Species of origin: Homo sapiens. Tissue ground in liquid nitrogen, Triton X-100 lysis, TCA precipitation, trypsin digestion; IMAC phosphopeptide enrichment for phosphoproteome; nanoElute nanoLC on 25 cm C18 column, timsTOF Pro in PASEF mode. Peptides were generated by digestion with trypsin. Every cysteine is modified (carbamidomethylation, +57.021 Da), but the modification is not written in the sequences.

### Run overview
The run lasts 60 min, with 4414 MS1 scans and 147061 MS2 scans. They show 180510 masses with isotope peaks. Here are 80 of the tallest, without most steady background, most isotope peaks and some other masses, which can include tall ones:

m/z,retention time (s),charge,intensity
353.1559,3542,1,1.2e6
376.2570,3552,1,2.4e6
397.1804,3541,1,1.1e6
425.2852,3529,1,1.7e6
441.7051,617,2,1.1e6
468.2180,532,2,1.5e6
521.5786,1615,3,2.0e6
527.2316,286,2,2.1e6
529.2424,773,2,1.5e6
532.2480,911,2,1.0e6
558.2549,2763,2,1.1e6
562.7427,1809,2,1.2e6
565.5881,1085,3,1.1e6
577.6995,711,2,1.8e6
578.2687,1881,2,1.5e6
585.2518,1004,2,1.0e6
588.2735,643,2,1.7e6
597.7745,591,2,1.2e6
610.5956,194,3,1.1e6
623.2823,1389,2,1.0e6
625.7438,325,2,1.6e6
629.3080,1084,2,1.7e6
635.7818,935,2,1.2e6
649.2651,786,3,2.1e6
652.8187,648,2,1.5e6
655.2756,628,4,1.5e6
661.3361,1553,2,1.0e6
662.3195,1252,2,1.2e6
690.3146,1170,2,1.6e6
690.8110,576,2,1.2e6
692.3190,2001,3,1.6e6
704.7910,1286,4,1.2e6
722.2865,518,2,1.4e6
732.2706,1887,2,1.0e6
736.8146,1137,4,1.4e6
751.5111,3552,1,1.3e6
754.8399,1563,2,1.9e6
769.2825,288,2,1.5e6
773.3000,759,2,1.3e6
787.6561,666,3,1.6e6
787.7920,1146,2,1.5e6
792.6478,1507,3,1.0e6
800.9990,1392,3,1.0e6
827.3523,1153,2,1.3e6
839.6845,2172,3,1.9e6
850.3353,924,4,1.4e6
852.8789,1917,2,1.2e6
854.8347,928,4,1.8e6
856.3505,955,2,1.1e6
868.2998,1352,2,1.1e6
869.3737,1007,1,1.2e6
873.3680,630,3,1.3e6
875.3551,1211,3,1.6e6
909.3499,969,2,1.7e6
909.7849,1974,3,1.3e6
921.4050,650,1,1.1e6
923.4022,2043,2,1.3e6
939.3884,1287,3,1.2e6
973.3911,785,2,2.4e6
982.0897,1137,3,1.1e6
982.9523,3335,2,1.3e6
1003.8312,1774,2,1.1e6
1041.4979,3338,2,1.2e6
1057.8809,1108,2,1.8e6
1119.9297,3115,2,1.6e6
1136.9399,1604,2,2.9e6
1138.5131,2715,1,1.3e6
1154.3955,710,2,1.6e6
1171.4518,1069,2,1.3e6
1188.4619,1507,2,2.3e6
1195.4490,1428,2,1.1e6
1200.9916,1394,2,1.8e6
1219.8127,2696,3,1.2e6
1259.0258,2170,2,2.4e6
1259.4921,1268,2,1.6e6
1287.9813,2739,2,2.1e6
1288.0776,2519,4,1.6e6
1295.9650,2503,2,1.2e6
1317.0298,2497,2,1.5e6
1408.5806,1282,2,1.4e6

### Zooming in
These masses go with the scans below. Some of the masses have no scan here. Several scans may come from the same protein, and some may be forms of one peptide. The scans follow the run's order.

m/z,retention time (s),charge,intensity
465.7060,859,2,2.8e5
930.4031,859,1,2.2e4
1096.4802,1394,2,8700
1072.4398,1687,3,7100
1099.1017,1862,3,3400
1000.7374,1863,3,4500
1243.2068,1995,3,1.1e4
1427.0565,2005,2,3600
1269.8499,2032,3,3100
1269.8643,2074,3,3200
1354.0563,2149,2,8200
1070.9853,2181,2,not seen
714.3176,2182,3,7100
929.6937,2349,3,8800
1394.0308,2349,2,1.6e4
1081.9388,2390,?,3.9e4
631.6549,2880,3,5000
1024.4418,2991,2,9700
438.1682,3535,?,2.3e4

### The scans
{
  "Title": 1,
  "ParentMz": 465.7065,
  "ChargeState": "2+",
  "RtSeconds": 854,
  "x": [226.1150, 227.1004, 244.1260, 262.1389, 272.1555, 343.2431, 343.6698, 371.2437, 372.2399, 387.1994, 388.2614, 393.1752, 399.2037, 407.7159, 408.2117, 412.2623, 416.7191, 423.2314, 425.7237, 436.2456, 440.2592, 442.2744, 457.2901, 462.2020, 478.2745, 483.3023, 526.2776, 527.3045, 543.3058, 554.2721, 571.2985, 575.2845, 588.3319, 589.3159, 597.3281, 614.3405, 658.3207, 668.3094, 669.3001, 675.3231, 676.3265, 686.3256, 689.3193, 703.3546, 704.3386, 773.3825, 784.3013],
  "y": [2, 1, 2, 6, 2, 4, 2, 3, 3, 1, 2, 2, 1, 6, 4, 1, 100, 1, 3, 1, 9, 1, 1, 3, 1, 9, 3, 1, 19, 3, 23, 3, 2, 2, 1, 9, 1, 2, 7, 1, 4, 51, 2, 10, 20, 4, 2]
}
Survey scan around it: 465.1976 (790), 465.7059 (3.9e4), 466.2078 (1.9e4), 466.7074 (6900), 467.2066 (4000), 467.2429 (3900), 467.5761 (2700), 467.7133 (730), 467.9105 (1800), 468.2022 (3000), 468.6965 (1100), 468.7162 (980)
Call: RTLS[+79.9663]MDK, probability 98%
Assignments: y2-H2O = 244.1260; y2 = 262.1389; a3 = 343.2431; b6-H3PO4++ = 343.6698; b3 = 371.2437; y3 = 393.1752; precursor-H3PO4++ = 416.7191; b4-H3PO4 = 440.2592; y4-H3PO4 = 462.2020; b5-H3PO4 = 571.2985; y5-H3PO4 = 575.2845; y6-H3PO4 = 676.3265; b6-H3PO4 = 686.3256; b6 = 784.3013

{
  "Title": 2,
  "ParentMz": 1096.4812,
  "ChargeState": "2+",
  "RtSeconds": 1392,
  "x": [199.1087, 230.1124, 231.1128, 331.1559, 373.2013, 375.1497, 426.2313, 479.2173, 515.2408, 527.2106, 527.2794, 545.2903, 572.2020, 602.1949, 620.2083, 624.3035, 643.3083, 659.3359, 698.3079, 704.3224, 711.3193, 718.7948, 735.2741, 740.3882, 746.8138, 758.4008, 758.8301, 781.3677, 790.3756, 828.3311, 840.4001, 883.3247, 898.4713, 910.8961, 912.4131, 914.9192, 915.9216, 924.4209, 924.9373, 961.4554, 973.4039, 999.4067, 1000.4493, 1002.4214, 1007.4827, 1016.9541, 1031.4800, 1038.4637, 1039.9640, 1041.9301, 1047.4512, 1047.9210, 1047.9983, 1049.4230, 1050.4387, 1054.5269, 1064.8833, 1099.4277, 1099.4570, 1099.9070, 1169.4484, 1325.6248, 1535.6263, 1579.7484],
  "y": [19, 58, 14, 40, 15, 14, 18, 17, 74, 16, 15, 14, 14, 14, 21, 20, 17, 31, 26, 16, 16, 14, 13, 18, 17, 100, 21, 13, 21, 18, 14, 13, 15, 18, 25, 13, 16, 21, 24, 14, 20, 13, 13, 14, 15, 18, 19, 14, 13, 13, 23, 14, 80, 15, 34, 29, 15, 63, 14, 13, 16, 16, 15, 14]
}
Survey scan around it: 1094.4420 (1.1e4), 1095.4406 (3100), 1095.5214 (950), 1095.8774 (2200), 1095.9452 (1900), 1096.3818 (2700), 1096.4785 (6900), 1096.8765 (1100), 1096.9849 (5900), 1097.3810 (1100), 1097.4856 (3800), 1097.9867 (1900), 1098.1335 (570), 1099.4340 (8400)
Call: TAVTATNVSAHGSQANS[+79.9663]PSTPN, probability 90%
Assignments: y2 = 230.1124; y3 = 331.1559; b4 = 373.2013; b5-H2O = 426.2313; y5 = 515.2408; b11++ = 527.2794; b6 = 545.2903; b7 = 659.3359; y7-H3PO4 = 698.3079; b8-H2O = 740.3882; b8 = 758.4008; b17-H3PO4++ = 790.3756; b10-H2O = 898.4713; y20-H3PO4++ = 961.4554; b20-NH3++ = 973.4039; b14 = 1325.6248; b17-H3PO4 = 1579.7484

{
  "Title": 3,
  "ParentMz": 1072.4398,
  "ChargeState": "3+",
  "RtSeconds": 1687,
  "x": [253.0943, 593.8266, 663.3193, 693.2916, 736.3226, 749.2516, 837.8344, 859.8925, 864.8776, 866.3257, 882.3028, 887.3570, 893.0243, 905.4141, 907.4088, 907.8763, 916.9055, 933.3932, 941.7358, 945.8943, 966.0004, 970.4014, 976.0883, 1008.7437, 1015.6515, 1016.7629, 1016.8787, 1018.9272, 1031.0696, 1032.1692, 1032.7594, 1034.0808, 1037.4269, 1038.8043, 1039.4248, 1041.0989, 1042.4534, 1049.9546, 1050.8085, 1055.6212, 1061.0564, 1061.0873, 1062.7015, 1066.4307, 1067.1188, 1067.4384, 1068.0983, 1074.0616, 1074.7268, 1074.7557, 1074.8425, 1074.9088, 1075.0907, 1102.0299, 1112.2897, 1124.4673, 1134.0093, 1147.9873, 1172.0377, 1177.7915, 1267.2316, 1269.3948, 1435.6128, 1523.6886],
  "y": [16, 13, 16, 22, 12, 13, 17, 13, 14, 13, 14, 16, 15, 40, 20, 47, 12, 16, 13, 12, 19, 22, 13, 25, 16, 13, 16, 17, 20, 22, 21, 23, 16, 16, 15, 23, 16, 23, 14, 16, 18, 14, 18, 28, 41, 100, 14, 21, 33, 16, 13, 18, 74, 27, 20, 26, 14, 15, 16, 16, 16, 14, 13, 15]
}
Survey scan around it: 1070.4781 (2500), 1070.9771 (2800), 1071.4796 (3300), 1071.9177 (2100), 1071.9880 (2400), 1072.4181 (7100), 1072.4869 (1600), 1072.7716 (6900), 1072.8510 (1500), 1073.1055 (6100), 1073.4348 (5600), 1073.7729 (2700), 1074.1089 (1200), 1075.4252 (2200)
Call: S[+79.9663]KSDNSSHPQKDEGDNPETIMSSGNVNSSS, probability 45%
Assignments: b15-H2O++ = 837.8344; b18++ = 1016.8787; precursor-H2O+++ = 1066.4307; b19++ = 1067.4384; y15 = 1523.6886

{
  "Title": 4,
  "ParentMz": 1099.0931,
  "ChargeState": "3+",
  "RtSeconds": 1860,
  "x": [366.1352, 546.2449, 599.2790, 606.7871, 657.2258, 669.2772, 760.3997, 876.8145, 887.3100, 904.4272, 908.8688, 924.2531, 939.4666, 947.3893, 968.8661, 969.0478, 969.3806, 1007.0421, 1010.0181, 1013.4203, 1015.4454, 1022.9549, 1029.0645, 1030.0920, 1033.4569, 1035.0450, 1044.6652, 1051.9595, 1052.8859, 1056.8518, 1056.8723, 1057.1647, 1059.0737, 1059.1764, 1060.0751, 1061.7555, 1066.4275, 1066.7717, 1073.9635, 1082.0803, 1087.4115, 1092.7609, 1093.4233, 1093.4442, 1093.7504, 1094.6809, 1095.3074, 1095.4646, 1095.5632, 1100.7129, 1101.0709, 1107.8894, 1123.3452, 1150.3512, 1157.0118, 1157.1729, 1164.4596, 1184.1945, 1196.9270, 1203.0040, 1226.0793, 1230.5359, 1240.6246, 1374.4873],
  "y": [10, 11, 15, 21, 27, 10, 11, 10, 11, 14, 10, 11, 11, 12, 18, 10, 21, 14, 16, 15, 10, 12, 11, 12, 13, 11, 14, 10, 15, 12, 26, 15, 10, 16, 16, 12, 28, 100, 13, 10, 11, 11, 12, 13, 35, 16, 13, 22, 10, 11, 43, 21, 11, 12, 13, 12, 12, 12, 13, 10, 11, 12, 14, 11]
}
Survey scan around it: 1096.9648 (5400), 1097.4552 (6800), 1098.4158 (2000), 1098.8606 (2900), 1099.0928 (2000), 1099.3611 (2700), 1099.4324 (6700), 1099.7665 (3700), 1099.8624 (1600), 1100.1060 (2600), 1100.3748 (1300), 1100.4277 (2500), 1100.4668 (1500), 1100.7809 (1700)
Call: S[+79.9663]KSDNS[+79.9663]SHPQKDEGDNPETIMSSGNVNSSS, probability 10%; else S[+79.9663]KSDNSS[+79.9663]HPQKDEGDNPETIMSSGNVNSSS, probability 10%; else S[+79.9663]KS[+79.9663]DNSSHPQKDEGDNPETIMSSGNVNSSS, probability 10%
Too few site-determining ions to place the modification firmly.
Assignments, taking the likeliest candidate: y10 = 969.3806; b18++ = 1056.8723; precursor-H3PO4+++ = 1066.4275; precursor-NH3+++ = 1093.4233; precursor-NH3+++ 13C = 1093.7504

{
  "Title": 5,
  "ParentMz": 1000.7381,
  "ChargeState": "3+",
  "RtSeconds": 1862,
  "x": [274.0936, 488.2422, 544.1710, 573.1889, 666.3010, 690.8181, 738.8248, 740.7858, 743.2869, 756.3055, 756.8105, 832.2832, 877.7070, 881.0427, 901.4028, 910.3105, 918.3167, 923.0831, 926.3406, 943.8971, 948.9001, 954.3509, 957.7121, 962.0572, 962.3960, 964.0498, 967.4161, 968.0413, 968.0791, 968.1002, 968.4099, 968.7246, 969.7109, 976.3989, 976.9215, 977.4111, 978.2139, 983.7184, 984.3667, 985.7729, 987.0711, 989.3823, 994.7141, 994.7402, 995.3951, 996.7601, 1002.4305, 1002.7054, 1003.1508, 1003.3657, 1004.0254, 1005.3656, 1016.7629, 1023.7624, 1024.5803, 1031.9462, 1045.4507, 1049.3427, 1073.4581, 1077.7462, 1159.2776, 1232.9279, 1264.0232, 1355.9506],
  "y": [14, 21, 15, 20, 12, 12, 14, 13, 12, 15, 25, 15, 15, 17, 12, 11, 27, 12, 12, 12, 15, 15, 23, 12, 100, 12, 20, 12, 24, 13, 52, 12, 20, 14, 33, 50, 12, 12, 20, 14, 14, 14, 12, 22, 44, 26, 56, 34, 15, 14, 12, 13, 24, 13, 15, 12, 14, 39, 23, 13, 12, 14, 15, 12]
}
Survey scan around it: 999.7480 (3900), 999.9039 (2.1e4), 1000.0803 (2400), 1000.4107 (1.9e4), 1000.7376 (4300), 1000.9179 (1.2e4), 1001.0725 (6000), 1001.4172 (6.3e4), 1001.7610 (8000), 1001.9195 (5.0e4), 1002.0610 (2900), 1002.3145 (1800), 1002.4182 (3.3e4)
Call: SDNSSHPQKDEGDNPETIMSSGNVNS[+79.9663]SS, probability 25%; else SDNSSHPQKDEGDNPETIMSSGNVNSS[+79.9663]S, probability 25%
Too few site-determining ions to place the modification firmly.
Assignments, taking the likeliest candidate: y5 = 573.1889; b14++ = 756.3055; b14++ 13C = 756.8105; y9 = 918.3167; b18-H2O++ = 967.4161; precursor-H3PO4+++ = 968.0791; precursor-H3PO4+++ 13C = 968.4099; b18++ = 976.3989; precursor-H2O+++ = 994.7402; y10 = 1049.3427; b24++ = 1264.0232

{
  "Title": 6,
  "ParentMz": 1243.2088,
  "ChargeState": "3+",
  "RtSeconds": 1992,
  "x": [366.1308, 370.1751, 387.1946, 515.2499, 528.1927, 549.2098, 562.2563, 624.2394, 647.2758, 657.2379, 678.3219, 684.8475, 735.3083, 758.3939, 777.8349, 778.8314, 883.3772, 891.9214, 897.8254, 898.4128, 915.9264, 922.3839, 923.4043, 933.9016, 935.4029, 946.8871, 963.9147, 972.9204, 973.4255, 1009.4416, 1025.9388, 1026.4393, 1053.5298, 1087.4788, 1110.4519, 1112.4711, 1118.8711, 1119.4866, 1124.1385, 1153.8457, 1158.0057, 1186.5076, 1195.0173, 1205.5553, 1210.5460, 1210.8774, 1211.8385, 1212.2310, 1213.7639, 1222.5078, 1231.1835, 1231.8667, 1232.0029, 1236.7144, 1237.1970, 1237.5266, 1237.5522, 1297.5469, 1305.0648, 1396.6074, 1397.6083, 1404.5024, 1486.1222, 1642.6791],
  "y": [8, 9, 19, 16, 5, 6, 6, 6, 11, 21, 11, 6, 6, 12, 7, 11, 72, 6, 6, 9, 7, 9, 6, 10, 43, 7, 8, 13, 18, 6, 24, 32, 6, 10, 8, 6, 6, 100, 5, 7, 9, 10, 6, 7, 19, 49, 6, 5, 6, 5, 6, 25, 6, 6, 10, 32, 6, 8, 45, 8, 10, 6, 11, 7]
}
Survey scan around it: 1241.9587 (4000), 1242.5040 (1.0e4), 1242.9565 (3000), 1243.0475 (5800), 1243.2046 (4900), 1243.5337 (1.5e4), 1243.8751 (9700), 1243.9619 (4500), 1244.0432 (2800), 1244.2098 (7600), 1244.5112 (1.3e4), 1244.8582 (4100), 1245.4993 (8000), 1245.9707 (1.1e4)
Call: TAVTATNVSAHGSQANS[+79.9663]PSTPNSAGGYPSPCYQPDR, probability 75%; else TAVTATNVSAHGS[+79.9663]QANSPSTPNSAGGYPSPCYQPDR, probability 10%
Too few site-determining ions to place the modification firmly.
Assignments, taking the likeliest candidate: y3-NH3 = 370.1751; y3 = 387.1946; y4 = 515.2499; int(PCYQ) = 549.2098; y5 = 678.3219; b8 = 758.3939; y14++ = 777.8349; y16++ = 883.3772; b19-H2O++ = 922.3839; y17++ = 933.9016; y7 = 935.4029; b20-H2O++ = 972.9204; b20-NH3++ = 973.4255; y19++ = 1025.9388; y19++ 13C = 1026.4393; b11 = 1053.5298; b22++ = 1087.4788; y9 = 1119.4866; b24-NH3++ = 1158.0057; b25-NH3++ = 1186.5076; b25++ = 1195.0173; precursor-H3PO4+++ = 1210.5460; precursor-H3PO4+++ 13C = 1210.8774; precursor-H2O+++ = 1237.1970; precursor-NH3+++ = 1237.5266; b27++ = 1305.0648; y12 = 1396.6074; y12 13C = 1397.6083; y31++ = 1642.6791

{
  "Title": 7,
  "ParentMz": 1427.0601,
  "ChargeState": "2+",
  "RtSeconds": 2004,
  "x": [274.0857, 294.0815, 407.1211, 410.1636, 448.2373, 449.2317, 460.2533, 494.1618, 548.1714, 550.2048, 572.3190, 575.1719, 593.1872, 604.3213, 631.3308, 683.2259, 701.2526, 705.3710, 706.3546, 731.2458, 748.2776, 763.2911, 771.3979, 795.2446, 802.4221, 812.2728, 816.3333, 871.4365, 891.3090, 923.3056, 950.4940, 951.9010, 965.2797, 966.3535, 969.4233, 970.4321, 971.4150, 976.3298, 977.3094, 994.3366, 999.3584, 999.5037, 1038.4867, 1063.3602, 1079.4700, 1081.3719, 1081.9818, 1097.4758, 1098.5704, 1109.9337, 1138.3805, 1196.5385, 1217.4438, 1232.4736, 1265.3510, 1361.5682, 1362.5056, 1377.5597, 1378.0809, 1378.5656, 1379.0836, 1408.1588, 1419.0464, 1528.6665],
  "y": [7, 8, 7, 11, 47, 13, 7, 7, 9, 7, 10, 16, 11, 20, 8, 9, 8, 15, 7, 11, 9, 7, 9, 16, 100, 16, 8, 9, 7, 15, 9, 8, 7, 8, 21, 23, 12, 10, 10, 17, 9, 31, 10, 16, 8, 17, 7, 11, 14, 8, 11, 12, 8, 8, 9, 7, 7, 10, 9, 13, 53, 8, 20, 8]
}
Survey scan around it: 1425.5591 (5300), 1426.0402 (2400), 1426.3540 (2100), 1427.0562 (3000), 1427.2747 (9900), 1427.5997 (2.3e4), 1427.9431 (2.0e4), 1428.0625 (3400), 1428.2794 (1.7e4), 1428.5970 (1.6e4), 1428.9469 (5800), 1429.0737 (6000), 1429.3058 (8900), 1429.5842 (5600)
Call: M[+15.9949]GSDGESDQASGTSSDEVQS[+79.9663]PTGVCLR, probability 99%
Assignments: b3-H2O = 274.0857; b4 = 407.1211; y3 = 448.2373; int(QS[+79.9663]PT) = 494.1618; b6-H2O = 575.1719; b6 = 593.1872; y5 = 604.3213; y6 = 705.3710; b8-CH4SO = 731.2458; b8 = 795.2446; y7 = 802.4221; y8-H3PO4 = 871.4365; b9 = 923.3056; y8 = 969.4233; y8 13C = 970.4321; b10-H2O = 976.3298; b10-NH3 = 977.3094; b10 = 994.3366; y9-H3PO4 = 999.5037; b11-H2O = 1063.3602; y9-H2O = 1079.4700; b11 = 1081.3719; y21-H3PO4++ = 1081.9818; y9 = 1097.4758; y10-H3PO4 = 1098.5704; b12 = 1138.3805; y10 = 1196.5385; precursor-H3PO4++ = 1378.0809

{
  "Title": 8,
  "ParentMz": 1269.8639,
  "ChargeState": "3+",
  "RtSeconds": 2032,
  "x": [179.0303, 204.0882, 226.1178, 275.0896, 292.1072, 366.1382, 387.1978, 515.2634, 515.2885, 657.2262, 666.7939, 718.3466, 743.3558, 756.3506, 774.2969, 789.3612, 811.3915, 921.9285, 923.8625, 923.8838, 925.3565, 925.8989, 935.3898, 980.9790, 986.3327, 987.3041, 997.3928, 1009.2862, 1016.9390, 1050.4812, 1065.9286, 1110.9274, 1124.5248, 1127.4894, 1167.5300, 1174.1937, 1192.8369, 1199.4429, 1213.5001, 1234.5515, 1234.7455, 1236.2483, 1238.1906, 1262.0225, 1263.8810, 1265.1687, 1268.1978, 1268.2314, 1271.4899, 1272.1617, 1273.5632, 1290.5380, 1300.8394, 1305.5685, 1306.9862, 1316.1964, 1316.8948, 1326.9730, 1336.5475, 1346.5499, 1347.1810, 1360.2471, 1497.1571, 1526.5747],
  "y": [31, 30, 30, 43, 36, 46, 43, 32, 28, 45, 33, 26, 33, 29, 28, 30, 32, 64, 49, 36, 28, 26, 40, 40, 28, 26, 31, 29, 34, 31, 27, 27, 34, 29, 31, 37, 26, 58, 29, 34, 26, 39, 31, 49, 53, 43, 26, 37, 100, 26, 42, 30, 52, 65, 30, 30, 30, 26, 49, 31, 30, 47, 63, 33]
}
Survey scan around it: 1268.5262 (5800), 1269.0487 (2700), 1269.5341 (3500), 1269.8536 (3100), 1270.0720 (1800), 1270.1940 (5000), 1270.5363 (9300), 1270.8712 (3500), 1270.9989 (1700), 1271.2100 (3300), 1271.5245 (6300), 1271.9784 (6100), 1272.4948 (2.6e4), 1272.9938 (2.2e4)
Call: TAVTATNVSAHGSQANS[+79.9663]PSTPNSAGGYPS[+79.9663]PCYQPDR, probability 15%; else T[+79.9663]AVTATNVSAHGSQANSPSTPNSAGGYPS[+79.9663]PCYQPDR, probability 10%; else TAVTATNVS[+79.9663]AHGSQANSPSTPNSAGGYPS[+79.9663]PCYQPDR, probability 10%; else TAVT[+79.9663]ATNVSAHGSQANSPSTPNSAGGYPS[+79.9663]PCYQPDR, probability 5%
Too few site-determining ions to place the modification firmly.
Assignments, taking the likeliest candidate: y3 = 387.1978; y4 = 515.2634; y13++ = 774.2969; y7 = 935.3898; y19-H3PO4++ = 1016.9390; y19++ = 1065.9286; y9 = 1199.4429; precursor-H2O+++ = 1263.8810

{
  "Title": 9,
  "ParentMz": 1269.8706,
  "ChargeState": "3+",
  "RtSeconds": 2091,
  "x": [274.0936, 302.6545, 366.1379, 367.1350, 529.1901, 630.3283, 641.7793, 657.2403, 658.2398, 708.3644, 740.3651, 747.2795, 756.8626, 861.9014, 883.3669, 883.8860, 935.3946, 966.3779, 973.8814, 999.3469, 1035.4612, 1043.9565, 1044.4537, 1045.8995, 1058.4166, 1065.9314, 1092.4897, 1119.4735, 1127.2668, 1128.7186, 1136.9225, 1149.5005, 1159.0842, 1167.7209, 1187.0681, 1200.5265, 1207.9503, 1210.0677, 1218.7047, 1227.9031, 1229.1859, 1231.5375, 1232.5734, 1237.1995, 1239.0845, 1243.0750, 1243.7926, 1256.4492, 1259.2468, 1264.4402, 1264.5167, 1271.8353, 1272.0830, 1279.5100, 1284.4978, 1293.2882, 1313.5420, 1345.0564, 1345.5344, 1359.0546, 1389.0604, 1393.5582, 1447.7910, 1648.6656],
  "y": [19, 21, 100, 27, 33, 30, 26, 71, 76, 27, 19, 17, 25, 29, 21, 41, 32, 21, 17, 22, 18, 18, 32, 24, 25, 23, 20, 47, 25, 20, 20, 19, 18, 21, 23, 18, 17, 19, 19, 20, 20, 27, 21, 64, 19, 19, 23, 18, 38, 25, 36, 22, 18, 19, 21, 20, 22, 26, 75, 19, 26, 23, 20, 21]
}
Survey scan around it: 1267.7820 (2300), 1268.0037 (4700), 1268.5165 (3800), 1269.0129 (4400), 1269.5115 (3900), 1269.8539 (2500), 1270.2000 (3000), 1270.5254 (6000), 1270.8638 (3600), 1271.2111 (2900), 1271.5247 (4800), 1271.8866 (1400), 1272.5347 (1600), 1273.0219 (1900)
Call: no confident match

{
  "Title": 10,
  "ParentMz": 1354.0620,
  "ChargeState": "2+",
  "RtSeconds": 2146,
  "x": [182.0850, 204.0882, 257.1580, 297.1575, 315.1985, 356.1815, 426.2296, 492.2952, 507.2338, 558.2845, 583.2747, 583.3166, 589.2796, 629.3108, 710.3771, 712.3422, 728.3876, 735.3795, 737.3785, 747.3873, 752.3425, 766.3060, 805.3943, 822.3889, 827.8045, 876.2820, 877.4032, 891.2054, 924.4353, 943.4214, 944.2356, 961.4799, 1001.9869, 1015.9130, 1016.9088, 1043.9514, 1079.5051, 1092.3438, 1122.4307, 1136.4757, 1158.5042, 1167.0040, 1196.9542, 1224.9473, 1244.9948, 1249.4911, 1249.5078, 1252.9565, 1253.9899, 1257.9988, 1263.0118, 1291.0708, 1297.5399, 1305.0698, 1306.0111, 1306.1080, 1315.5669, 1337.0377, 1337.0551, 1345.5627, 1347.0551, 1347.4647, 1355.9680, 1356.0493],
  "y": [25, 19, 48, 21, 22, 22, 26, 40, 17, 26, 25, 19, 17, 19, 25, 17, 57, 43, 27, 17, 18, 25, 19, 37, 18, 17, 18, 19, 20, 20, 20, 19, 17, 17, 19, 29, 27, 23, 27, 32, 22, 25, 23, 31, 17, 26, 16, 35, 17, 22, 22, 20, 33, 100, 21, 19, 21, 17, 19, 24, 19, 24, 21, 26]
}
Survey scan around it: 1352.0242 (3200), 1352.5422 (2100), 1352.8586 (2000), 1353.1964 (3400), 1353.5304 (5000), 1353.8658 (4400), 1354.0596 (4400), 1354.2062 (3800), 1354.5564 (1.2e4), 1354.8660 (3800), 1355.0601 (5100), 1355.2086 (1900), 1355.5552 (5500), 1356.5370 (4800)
Call: KQETAAVCGET[+79.9663]DEEAGESGGEGIFR, probability 80%; else KQETAAVCGETDEEAGES[+79.9663]GGEGIFR, probability 10%
Too few site-determining ions to place the modification firmly.
Assignments, taking the likeliest candidate: b2 = 257.1580; y4 = 492.2952; b5 = 558.2845; b6 = 629.3108; b7-H2O = 710.3771; b7 = 728.3876; y7 = 735.3795; y8-NH3 = 805.3943; y8 = 822.3889; y11 = 1079.5051; b24-H2O++ = 1257.9988; precursor-H3PO4++ = 1305.0698; precursor-NH3++ = 1345.5627

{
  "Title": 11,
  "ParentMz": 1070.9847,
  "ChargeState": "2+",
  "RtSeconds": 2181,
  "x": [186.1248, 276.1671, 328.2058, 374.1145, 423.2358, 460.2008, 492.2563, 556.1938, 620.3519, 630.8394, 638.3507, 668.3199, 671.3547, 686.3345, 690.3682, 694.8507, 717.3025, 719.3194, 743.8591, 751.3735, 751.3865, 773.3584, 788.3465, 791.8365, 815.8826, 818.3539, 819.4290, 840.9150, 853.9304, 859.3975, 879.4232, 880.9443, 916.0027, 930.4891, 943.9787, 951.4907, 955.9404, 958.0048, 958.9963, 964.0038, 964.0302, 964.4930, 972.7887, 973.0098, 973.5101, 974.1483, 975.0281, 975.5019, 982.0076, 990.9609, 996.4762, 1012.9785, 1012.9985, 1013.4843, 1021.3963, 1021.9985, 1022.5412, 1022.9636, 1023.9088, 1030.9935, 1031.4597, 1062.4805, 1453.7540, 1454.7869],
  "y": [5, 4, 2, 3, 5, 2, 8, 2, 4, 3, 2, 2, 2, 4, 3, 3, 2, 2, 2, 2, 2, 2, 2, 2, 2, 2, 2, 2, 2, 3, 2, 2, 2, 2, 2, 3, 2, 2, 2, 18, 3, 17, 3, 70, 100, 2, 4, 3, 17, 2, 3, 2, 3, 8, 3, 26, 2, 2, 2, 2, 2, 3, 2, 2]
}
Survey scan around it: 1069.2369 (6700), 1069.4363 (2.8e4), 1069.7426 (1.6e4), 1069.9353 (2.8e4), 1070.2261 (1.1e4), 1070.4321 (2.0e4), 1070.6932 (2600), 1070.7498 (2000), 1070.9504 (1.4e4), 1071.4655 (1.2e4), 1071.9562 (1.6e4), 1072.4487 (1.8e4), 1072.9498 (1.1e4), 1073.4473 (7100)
Call: NVLTEESVVRES[+79.9663]KS[+79.9663]FTR, probability 55%; else NVLTEES[+79.9663]VVRESKS[+79.9663]FTR, probability 30%
Too few site-determining ions to place the modification firmly.
Assignments, taking the likeliest candidate: a2 = 186.1248; y2 = 276.1671; y3 = 423.2358; y4-H3PO4 = 492.2563; y5-H3PO4 = 620.3519; b6-H2O = 668.3199; b6 = 686.3345; y11-H2O++ = 719.3194; y12-H3PO4++ = 743.8591; b7 = 773.3584; precursor-H3PO4++ = 1021.9985; precursor-NH3++ = 1062.4805; b13-H3PO4 = 1453.7540

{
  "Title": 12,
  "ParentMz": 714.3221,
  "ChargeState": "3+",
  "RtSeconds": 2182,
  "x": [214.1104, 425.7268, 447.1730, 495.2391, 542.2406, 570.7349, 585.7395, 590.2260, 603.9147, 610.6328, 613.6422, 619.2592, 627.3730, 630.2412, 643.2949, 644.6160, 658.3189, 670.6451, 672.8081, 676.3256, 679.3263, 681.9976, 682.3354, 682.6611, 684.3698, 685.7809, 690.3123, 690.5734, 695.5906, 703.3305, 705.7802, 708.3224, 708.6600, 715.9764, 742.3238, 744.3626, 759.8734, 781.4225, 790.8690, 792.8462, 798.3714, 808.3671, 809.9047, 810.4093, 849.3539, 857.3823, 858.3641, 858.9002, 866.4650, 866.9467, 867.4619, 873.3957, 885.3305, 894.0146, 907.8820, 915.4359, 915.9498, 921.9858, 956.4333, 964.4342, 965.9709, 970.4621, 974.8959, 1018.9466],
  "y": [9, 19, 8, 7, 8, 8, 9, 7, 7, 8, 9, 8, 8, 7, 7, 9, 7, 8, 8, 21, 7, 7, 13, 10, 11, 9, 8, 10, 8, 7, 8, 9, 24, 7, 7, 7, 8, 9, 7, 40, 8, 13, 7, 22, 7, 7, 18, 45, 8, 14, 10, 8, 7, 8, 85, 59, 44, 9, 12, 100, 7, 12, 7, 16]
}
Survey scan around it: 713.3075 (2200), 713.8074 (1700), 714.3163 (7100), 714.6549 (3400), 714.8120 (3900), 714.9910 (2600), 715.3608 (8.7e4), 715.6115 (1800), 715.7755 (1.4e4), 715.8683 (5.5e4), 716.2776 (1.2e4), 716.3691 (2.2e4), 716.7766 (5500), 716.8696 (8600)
Call: NVLTEESVVRES[+79.9663]KS[+79.9663]FTR, probability 60%; else NVLTEESVVRESKS[+79.9663]FT[+79.9663]R, probability 20%; else NVLTEESVVRES[+79.9663]KSFT[+79.9663]R, probability 15%
Too few site-determining ions to place the modification firmly.
Assignments, taking the likeliest candidate: int(TEES) = 447.1730; y8++ = 585.7395; y4 = 590.2260; y15+++ = 643.2949; y11-H3PO4++ = 679.3263; b12-H2O++ = 703.3305; precursor-H2O+++ = 708.3224; precursor-NH3+++ = 708.6600; y12++ = 792.8462; y13-H3PO4++ = 808.3671; y14-H3PO4++ = 858.9002; y6 = 885.3305; y14++ = 907.8820; y15-H3PO4++ = 915.4359; y15++ = 964.4342

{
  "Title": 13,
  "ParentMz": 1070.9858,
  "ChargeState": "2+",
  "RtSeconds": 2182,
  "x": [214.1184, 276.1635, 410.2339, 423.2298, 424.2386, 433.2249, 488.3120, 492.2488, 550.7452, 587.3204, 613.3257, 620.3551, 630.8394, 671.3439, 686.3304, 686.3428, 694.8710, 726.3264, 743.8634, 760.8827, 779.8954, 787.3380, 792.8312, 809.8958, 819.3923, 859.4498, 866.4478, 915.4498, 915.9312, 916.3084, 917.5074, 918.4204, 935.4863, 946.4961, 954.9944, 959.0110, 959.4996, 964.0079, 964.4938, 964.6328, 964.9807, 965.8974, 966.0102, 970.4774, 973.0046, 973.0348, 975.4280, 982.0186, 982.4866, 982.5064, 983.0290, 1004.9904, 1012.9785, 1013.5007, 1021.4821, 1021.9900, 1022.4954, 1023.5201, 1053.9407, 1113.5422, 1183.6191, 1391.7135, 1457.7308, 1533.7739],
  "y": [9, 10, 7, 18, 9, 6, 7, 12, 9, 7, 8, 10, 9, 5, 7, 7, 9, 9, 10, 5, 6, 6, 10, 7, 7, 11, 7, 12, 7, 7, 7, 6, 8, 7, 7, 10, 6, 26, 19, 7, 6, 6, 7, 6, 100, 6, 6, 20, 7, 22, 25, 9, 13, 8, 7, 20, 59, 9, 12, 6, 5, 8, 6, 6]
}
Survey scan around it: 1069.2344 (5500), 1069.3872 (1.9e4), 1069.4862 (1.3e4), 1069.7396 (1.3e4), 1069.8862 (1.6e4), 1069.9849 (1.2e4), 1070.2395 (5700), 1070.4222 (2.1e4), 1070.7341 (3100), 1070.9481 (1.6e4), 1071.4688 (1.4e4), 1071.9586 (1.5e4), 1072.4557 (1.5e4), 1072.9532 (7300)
Call: NVLTEESVVRES[+79.9663]KS[+79.9663]FTR, probability 75%; else NVLTEES[+79.9663]VVRESKS[+79.9663]FTR, probability 25%
Too few site-determining ions to place the modification firmly.
Assignments, taking the likeliest candidate: b2 = 214.1184; y2 = 276.1635; b4-H2O = 410.2339; y3 = 423.2298; y4-H3PO4 = 492.2488; y5-H3PO4 = 620.3551; b6 = 686.3304; y12-H3PO4++ = 743.8634; y6-H3PO4 = 787.3380; y12++ = 792.8312; y15-H3PO4++ = 915.4498; y16-H3PO4++ = 964.9807; b16-NH3++ = 975.4280; precursor-H3PO4++ = 1021.9900

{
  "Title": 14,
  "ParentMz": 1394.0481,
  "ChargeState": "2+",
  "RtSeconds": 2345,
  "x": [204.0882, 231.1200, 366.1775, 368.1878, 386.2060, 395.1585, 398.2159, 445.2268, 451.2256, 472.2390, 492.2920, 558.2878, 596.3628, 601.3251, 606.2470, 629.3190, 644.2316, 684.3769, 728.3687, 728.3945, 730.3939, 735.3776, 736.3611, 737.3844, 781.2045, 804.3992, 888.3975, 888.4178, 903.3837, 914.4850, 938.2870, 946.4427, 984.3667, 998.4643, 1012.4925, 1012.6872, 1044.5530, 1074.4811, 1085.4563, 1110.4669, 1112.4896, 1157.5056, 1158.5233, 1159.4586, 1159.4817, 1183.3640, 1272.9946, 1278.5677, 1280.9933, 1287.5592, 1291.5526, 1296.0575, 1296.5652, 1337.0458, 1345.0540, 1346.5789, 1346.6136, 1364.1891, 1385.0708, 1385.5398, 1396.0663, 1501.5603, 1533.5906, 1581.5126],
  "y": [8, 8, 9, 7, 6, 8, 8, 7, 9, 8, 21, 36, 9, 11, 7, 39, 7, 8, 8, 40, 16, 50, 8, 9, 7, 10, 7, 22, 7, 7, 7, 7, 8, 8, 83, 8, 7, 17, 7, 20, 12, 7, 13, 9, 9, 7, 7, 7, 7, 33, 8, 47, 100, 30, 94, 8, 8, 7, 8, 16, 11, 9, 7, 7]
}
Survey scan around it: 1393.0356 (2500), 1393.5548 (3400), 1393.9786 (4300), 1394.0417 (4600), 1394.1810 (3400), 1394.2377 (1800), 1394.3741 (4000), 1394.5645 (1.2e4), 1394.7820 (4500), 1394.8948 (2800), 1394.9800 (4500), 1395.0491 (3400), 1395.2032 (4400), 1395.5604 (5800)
Call: KQETAAVCGET[+79.9663]DEEAGES[+79.9663]GGEGIFR, probability 99%
Assignments: b3-H2O = 368.1878; b3 = 386.2060; y4 = 492.2920; b5 = 558.2878; b6 = 629.3190; b7 = 728.3945; y7 = 735.3776; y8-H3PO4 = 804.3992; b8 = 888.4178; b10 = 1074.4811; b11-H3PO4 = 1157.5056; y11 = 1159.4817; y24-H3PO4++ = 1280.9933; precursor-H3PO4++ = 1345.0540; precursor-NH3++ = 1385.5398

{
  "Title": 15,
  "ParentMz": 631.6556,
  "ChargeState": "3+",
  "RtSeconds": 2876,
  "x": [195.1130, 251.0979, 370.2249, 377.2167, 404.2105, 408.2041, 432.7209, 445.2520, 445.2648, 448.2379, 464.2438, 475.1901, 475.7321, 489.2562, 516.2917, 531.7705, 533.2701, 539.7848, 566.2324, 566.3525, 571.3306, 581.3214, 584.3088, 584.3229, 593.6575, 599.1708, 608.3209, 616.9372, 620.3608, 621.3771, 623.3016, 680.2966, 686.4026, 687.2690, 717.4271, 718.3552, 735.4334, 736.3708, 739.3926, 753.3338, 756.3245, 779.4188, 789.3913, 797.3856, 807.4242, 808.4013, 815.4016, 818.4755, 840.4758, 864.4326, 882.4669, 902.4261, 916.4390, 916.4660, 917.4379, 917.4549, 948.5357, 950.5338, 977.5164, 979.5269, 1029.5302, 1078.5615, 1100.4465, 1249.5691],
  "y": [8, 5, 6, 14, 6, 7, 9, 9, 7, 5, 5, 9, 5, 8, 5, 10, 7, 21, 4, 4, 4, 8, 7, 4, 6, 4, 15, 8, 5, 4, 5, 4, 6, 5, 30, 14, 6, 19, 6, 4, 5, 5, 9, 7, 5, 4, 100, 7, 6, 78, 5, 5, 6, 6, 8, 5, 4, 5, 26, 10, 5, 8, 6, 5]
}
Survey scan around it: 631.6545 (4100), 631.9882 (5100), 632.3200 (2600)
Call: HPPLYQAGLTPPLS[+79.9663]PPK, probability 99%
Assignments: int(PP) = 195.1130; b7++ = 404.2105; y7++ = 408.2041; b8++ = 432.7209; b4 = 445.2520; int(PPLS[+79.9663]) = 475.1901; b9++ = 489.2562; b10++ = 539.7848; b5 = 608.3209; y7-H3PO4 = 717.4271; y6 = 718.3552; b6 = 736.3708; a7 = 779.4188; b7-H2O = 789.3913; y7-H2O = 797.3856; b7 = 807.4242; y7 = 815.4016; y8-H3PO4 = 818.4755; b8 = 864.4326; y8 = 916.4660; b9 = 977.5164; y9 = 1029.5302; b10 = 1078.5615

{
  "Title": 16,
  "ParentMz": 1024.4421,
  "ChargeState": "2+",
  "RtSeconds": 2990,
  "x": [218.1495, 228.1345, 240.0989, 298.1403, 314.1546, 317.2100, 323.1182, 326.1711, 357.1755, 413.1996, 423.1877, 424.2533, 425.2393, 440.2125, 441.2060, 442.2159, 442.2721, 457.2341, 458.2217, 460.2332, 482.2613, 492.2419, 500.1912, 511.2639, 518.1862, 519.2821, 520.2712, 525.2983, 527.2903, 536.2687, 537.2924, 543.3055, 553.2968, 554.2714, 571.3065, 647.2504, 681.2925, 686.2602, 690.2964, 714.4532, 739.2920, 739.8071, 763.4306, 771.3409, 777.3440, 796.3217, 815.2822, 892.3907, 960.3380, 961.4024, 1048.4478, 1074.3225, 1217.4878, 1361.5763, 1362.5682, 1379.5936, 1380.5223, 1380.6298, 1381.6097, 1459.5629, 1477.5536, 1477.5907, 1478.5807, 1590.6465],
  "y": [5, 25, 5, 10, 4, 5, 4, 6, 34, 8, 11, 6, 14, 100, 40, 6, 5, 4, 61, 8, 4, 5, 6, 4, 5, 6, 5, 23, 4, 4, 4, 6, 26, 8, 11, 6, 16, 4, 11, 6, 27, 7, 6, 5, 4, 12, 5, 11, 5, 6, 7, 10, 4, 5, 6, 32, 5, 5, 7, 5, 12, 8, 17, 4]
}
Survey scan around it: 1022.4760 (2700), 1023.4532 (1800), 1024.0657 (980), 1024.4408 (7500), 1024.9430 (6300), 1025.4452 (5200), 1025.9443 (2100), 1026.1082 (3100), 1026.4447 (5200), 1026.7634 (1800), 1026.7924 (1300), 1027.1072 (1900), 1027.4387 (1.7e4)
Call: NLETLPSFSS[+79.9663]DEEDSVAK, probability 70%; else NLETLPSFS[+79.9663]SDEEDSVAK, probability 25%
Too few site-determining ions to place the modification firmly.
Assignments, taking the likeliest candidate: y2 = 218.1495; b2 = 228.1345; b3 = 357.1755; b4-H2O = 440.2125; b4-NH3 = 441.2060; b4 = 458.2217; y5 = 519.2821; b5-H2O = 553.2968; b5-NH3 = 554.2714; b5 = 571.3065; y11++ = 647.2504; y13-H3PO4++ = 690.2964; y13++ = 739.2920; y8 = 892.3907; y9-H3PO4 = 961.4024; y10-H3PO4 = 1048.4478; y13-H3PO4 = 1379.5936; y12 = 1380.5223; y13-H2O = 1459.5629; y13 = 1477.5907; y14 = 1590.6465

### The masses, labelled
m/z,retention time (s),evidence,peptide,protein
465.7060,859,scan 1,RTLS[+79.9663]MDK,PFKL
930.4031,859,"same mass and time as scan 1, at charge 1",RTLS[+79.9663]MDK,PFKL
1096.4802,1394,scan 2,TAVTATNVSAHGSQANS[+79.9663]PSTPN,PBX1 (or a close relative)
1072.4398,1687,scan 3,S[+79.9663]KSDNSSHPQKDEGDNPETIMSSGNVNSSS (only a guess),"S1PR1, if the peptide is right"
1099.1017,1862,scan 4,S[+79.9663]KSDNS[+79.9663]SHPQKDEGDNPETIMSSGNVNSSS (only a guess),"S1PR1, if the peptide is right"
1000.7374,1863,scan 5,SDNSSHPQKDEGDNPETIMSSGNVNS[+79.9663]SS (only a guess),"S1PR1, if the peptide is right"
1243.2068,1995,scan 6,TAVTATNVSAHGSQANS[+79.9663]PSTPNSAGGYPSPCYQPDR (site uncertain),PBX1
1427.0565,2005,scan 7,M[+15.9949]GSDGESDQASGTSSDEVQS[+79.9663]PTGVCLR,CDK17
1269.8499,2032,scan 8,TAVTATNVSAHGSQANS[+79.9663]PSTPNSAGGYPS[+79.9663]PCYQPDR (only a guess),"PBX1, if the peptide is right"
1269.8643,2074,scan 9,not assigned,-
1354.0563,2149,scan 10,KQETAAVCGET[+79.9663]DEEAGESGGEGIFR (site uncertain),PRR12
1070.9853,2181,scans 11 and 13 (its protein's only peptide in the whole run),NVLTEESVVRES[+79.9663]KS[+79.9663]FTR (site uncertain),C5AR1 (rests on one peptide)
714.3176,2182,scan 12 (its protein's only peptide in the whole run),NVLTEESVVRES[+79.9663]KS[+79.9663]FTR (site uncertain),C5AR1 (rests on one peptide)
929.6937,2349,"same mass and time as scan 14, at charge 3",KQETAAVCGET[+79.9663]DEEAGES[+79.9663]GGEGIFR,PRR12
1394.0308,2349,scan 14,KQETAAVCGET[+79.9663]DEEAGES[+79.9663]GGEGIFR,PRR12
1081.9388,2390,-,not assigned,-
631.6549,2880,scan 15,HPPLYQAGLTPPLS[+79.9663]PPK,PRR12
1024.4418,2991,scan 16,NLETLPSFSS[+79.9663]DEEDSVAK (site uncertain),PRR12
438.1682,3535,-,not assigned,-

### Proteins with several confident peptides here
- Scans 2 and 6: 2 peptides of Isoform PBX1b of Pre-B-cell leukemia transcription factor 1 (PBX1, P40424-2). These scans cover residues 309-344 of its 347 residues. 1 of the peptides could also come from a close relative. Scan 8 may belong here too.
- Scans 10, 14, 15 and 16: 3 peptides of Proline-rich protein 12 (PRR12, Q9ULL5). These scans cover residues 1295-1311, 1373-1390 and 1551-1575 of its 2036 residues.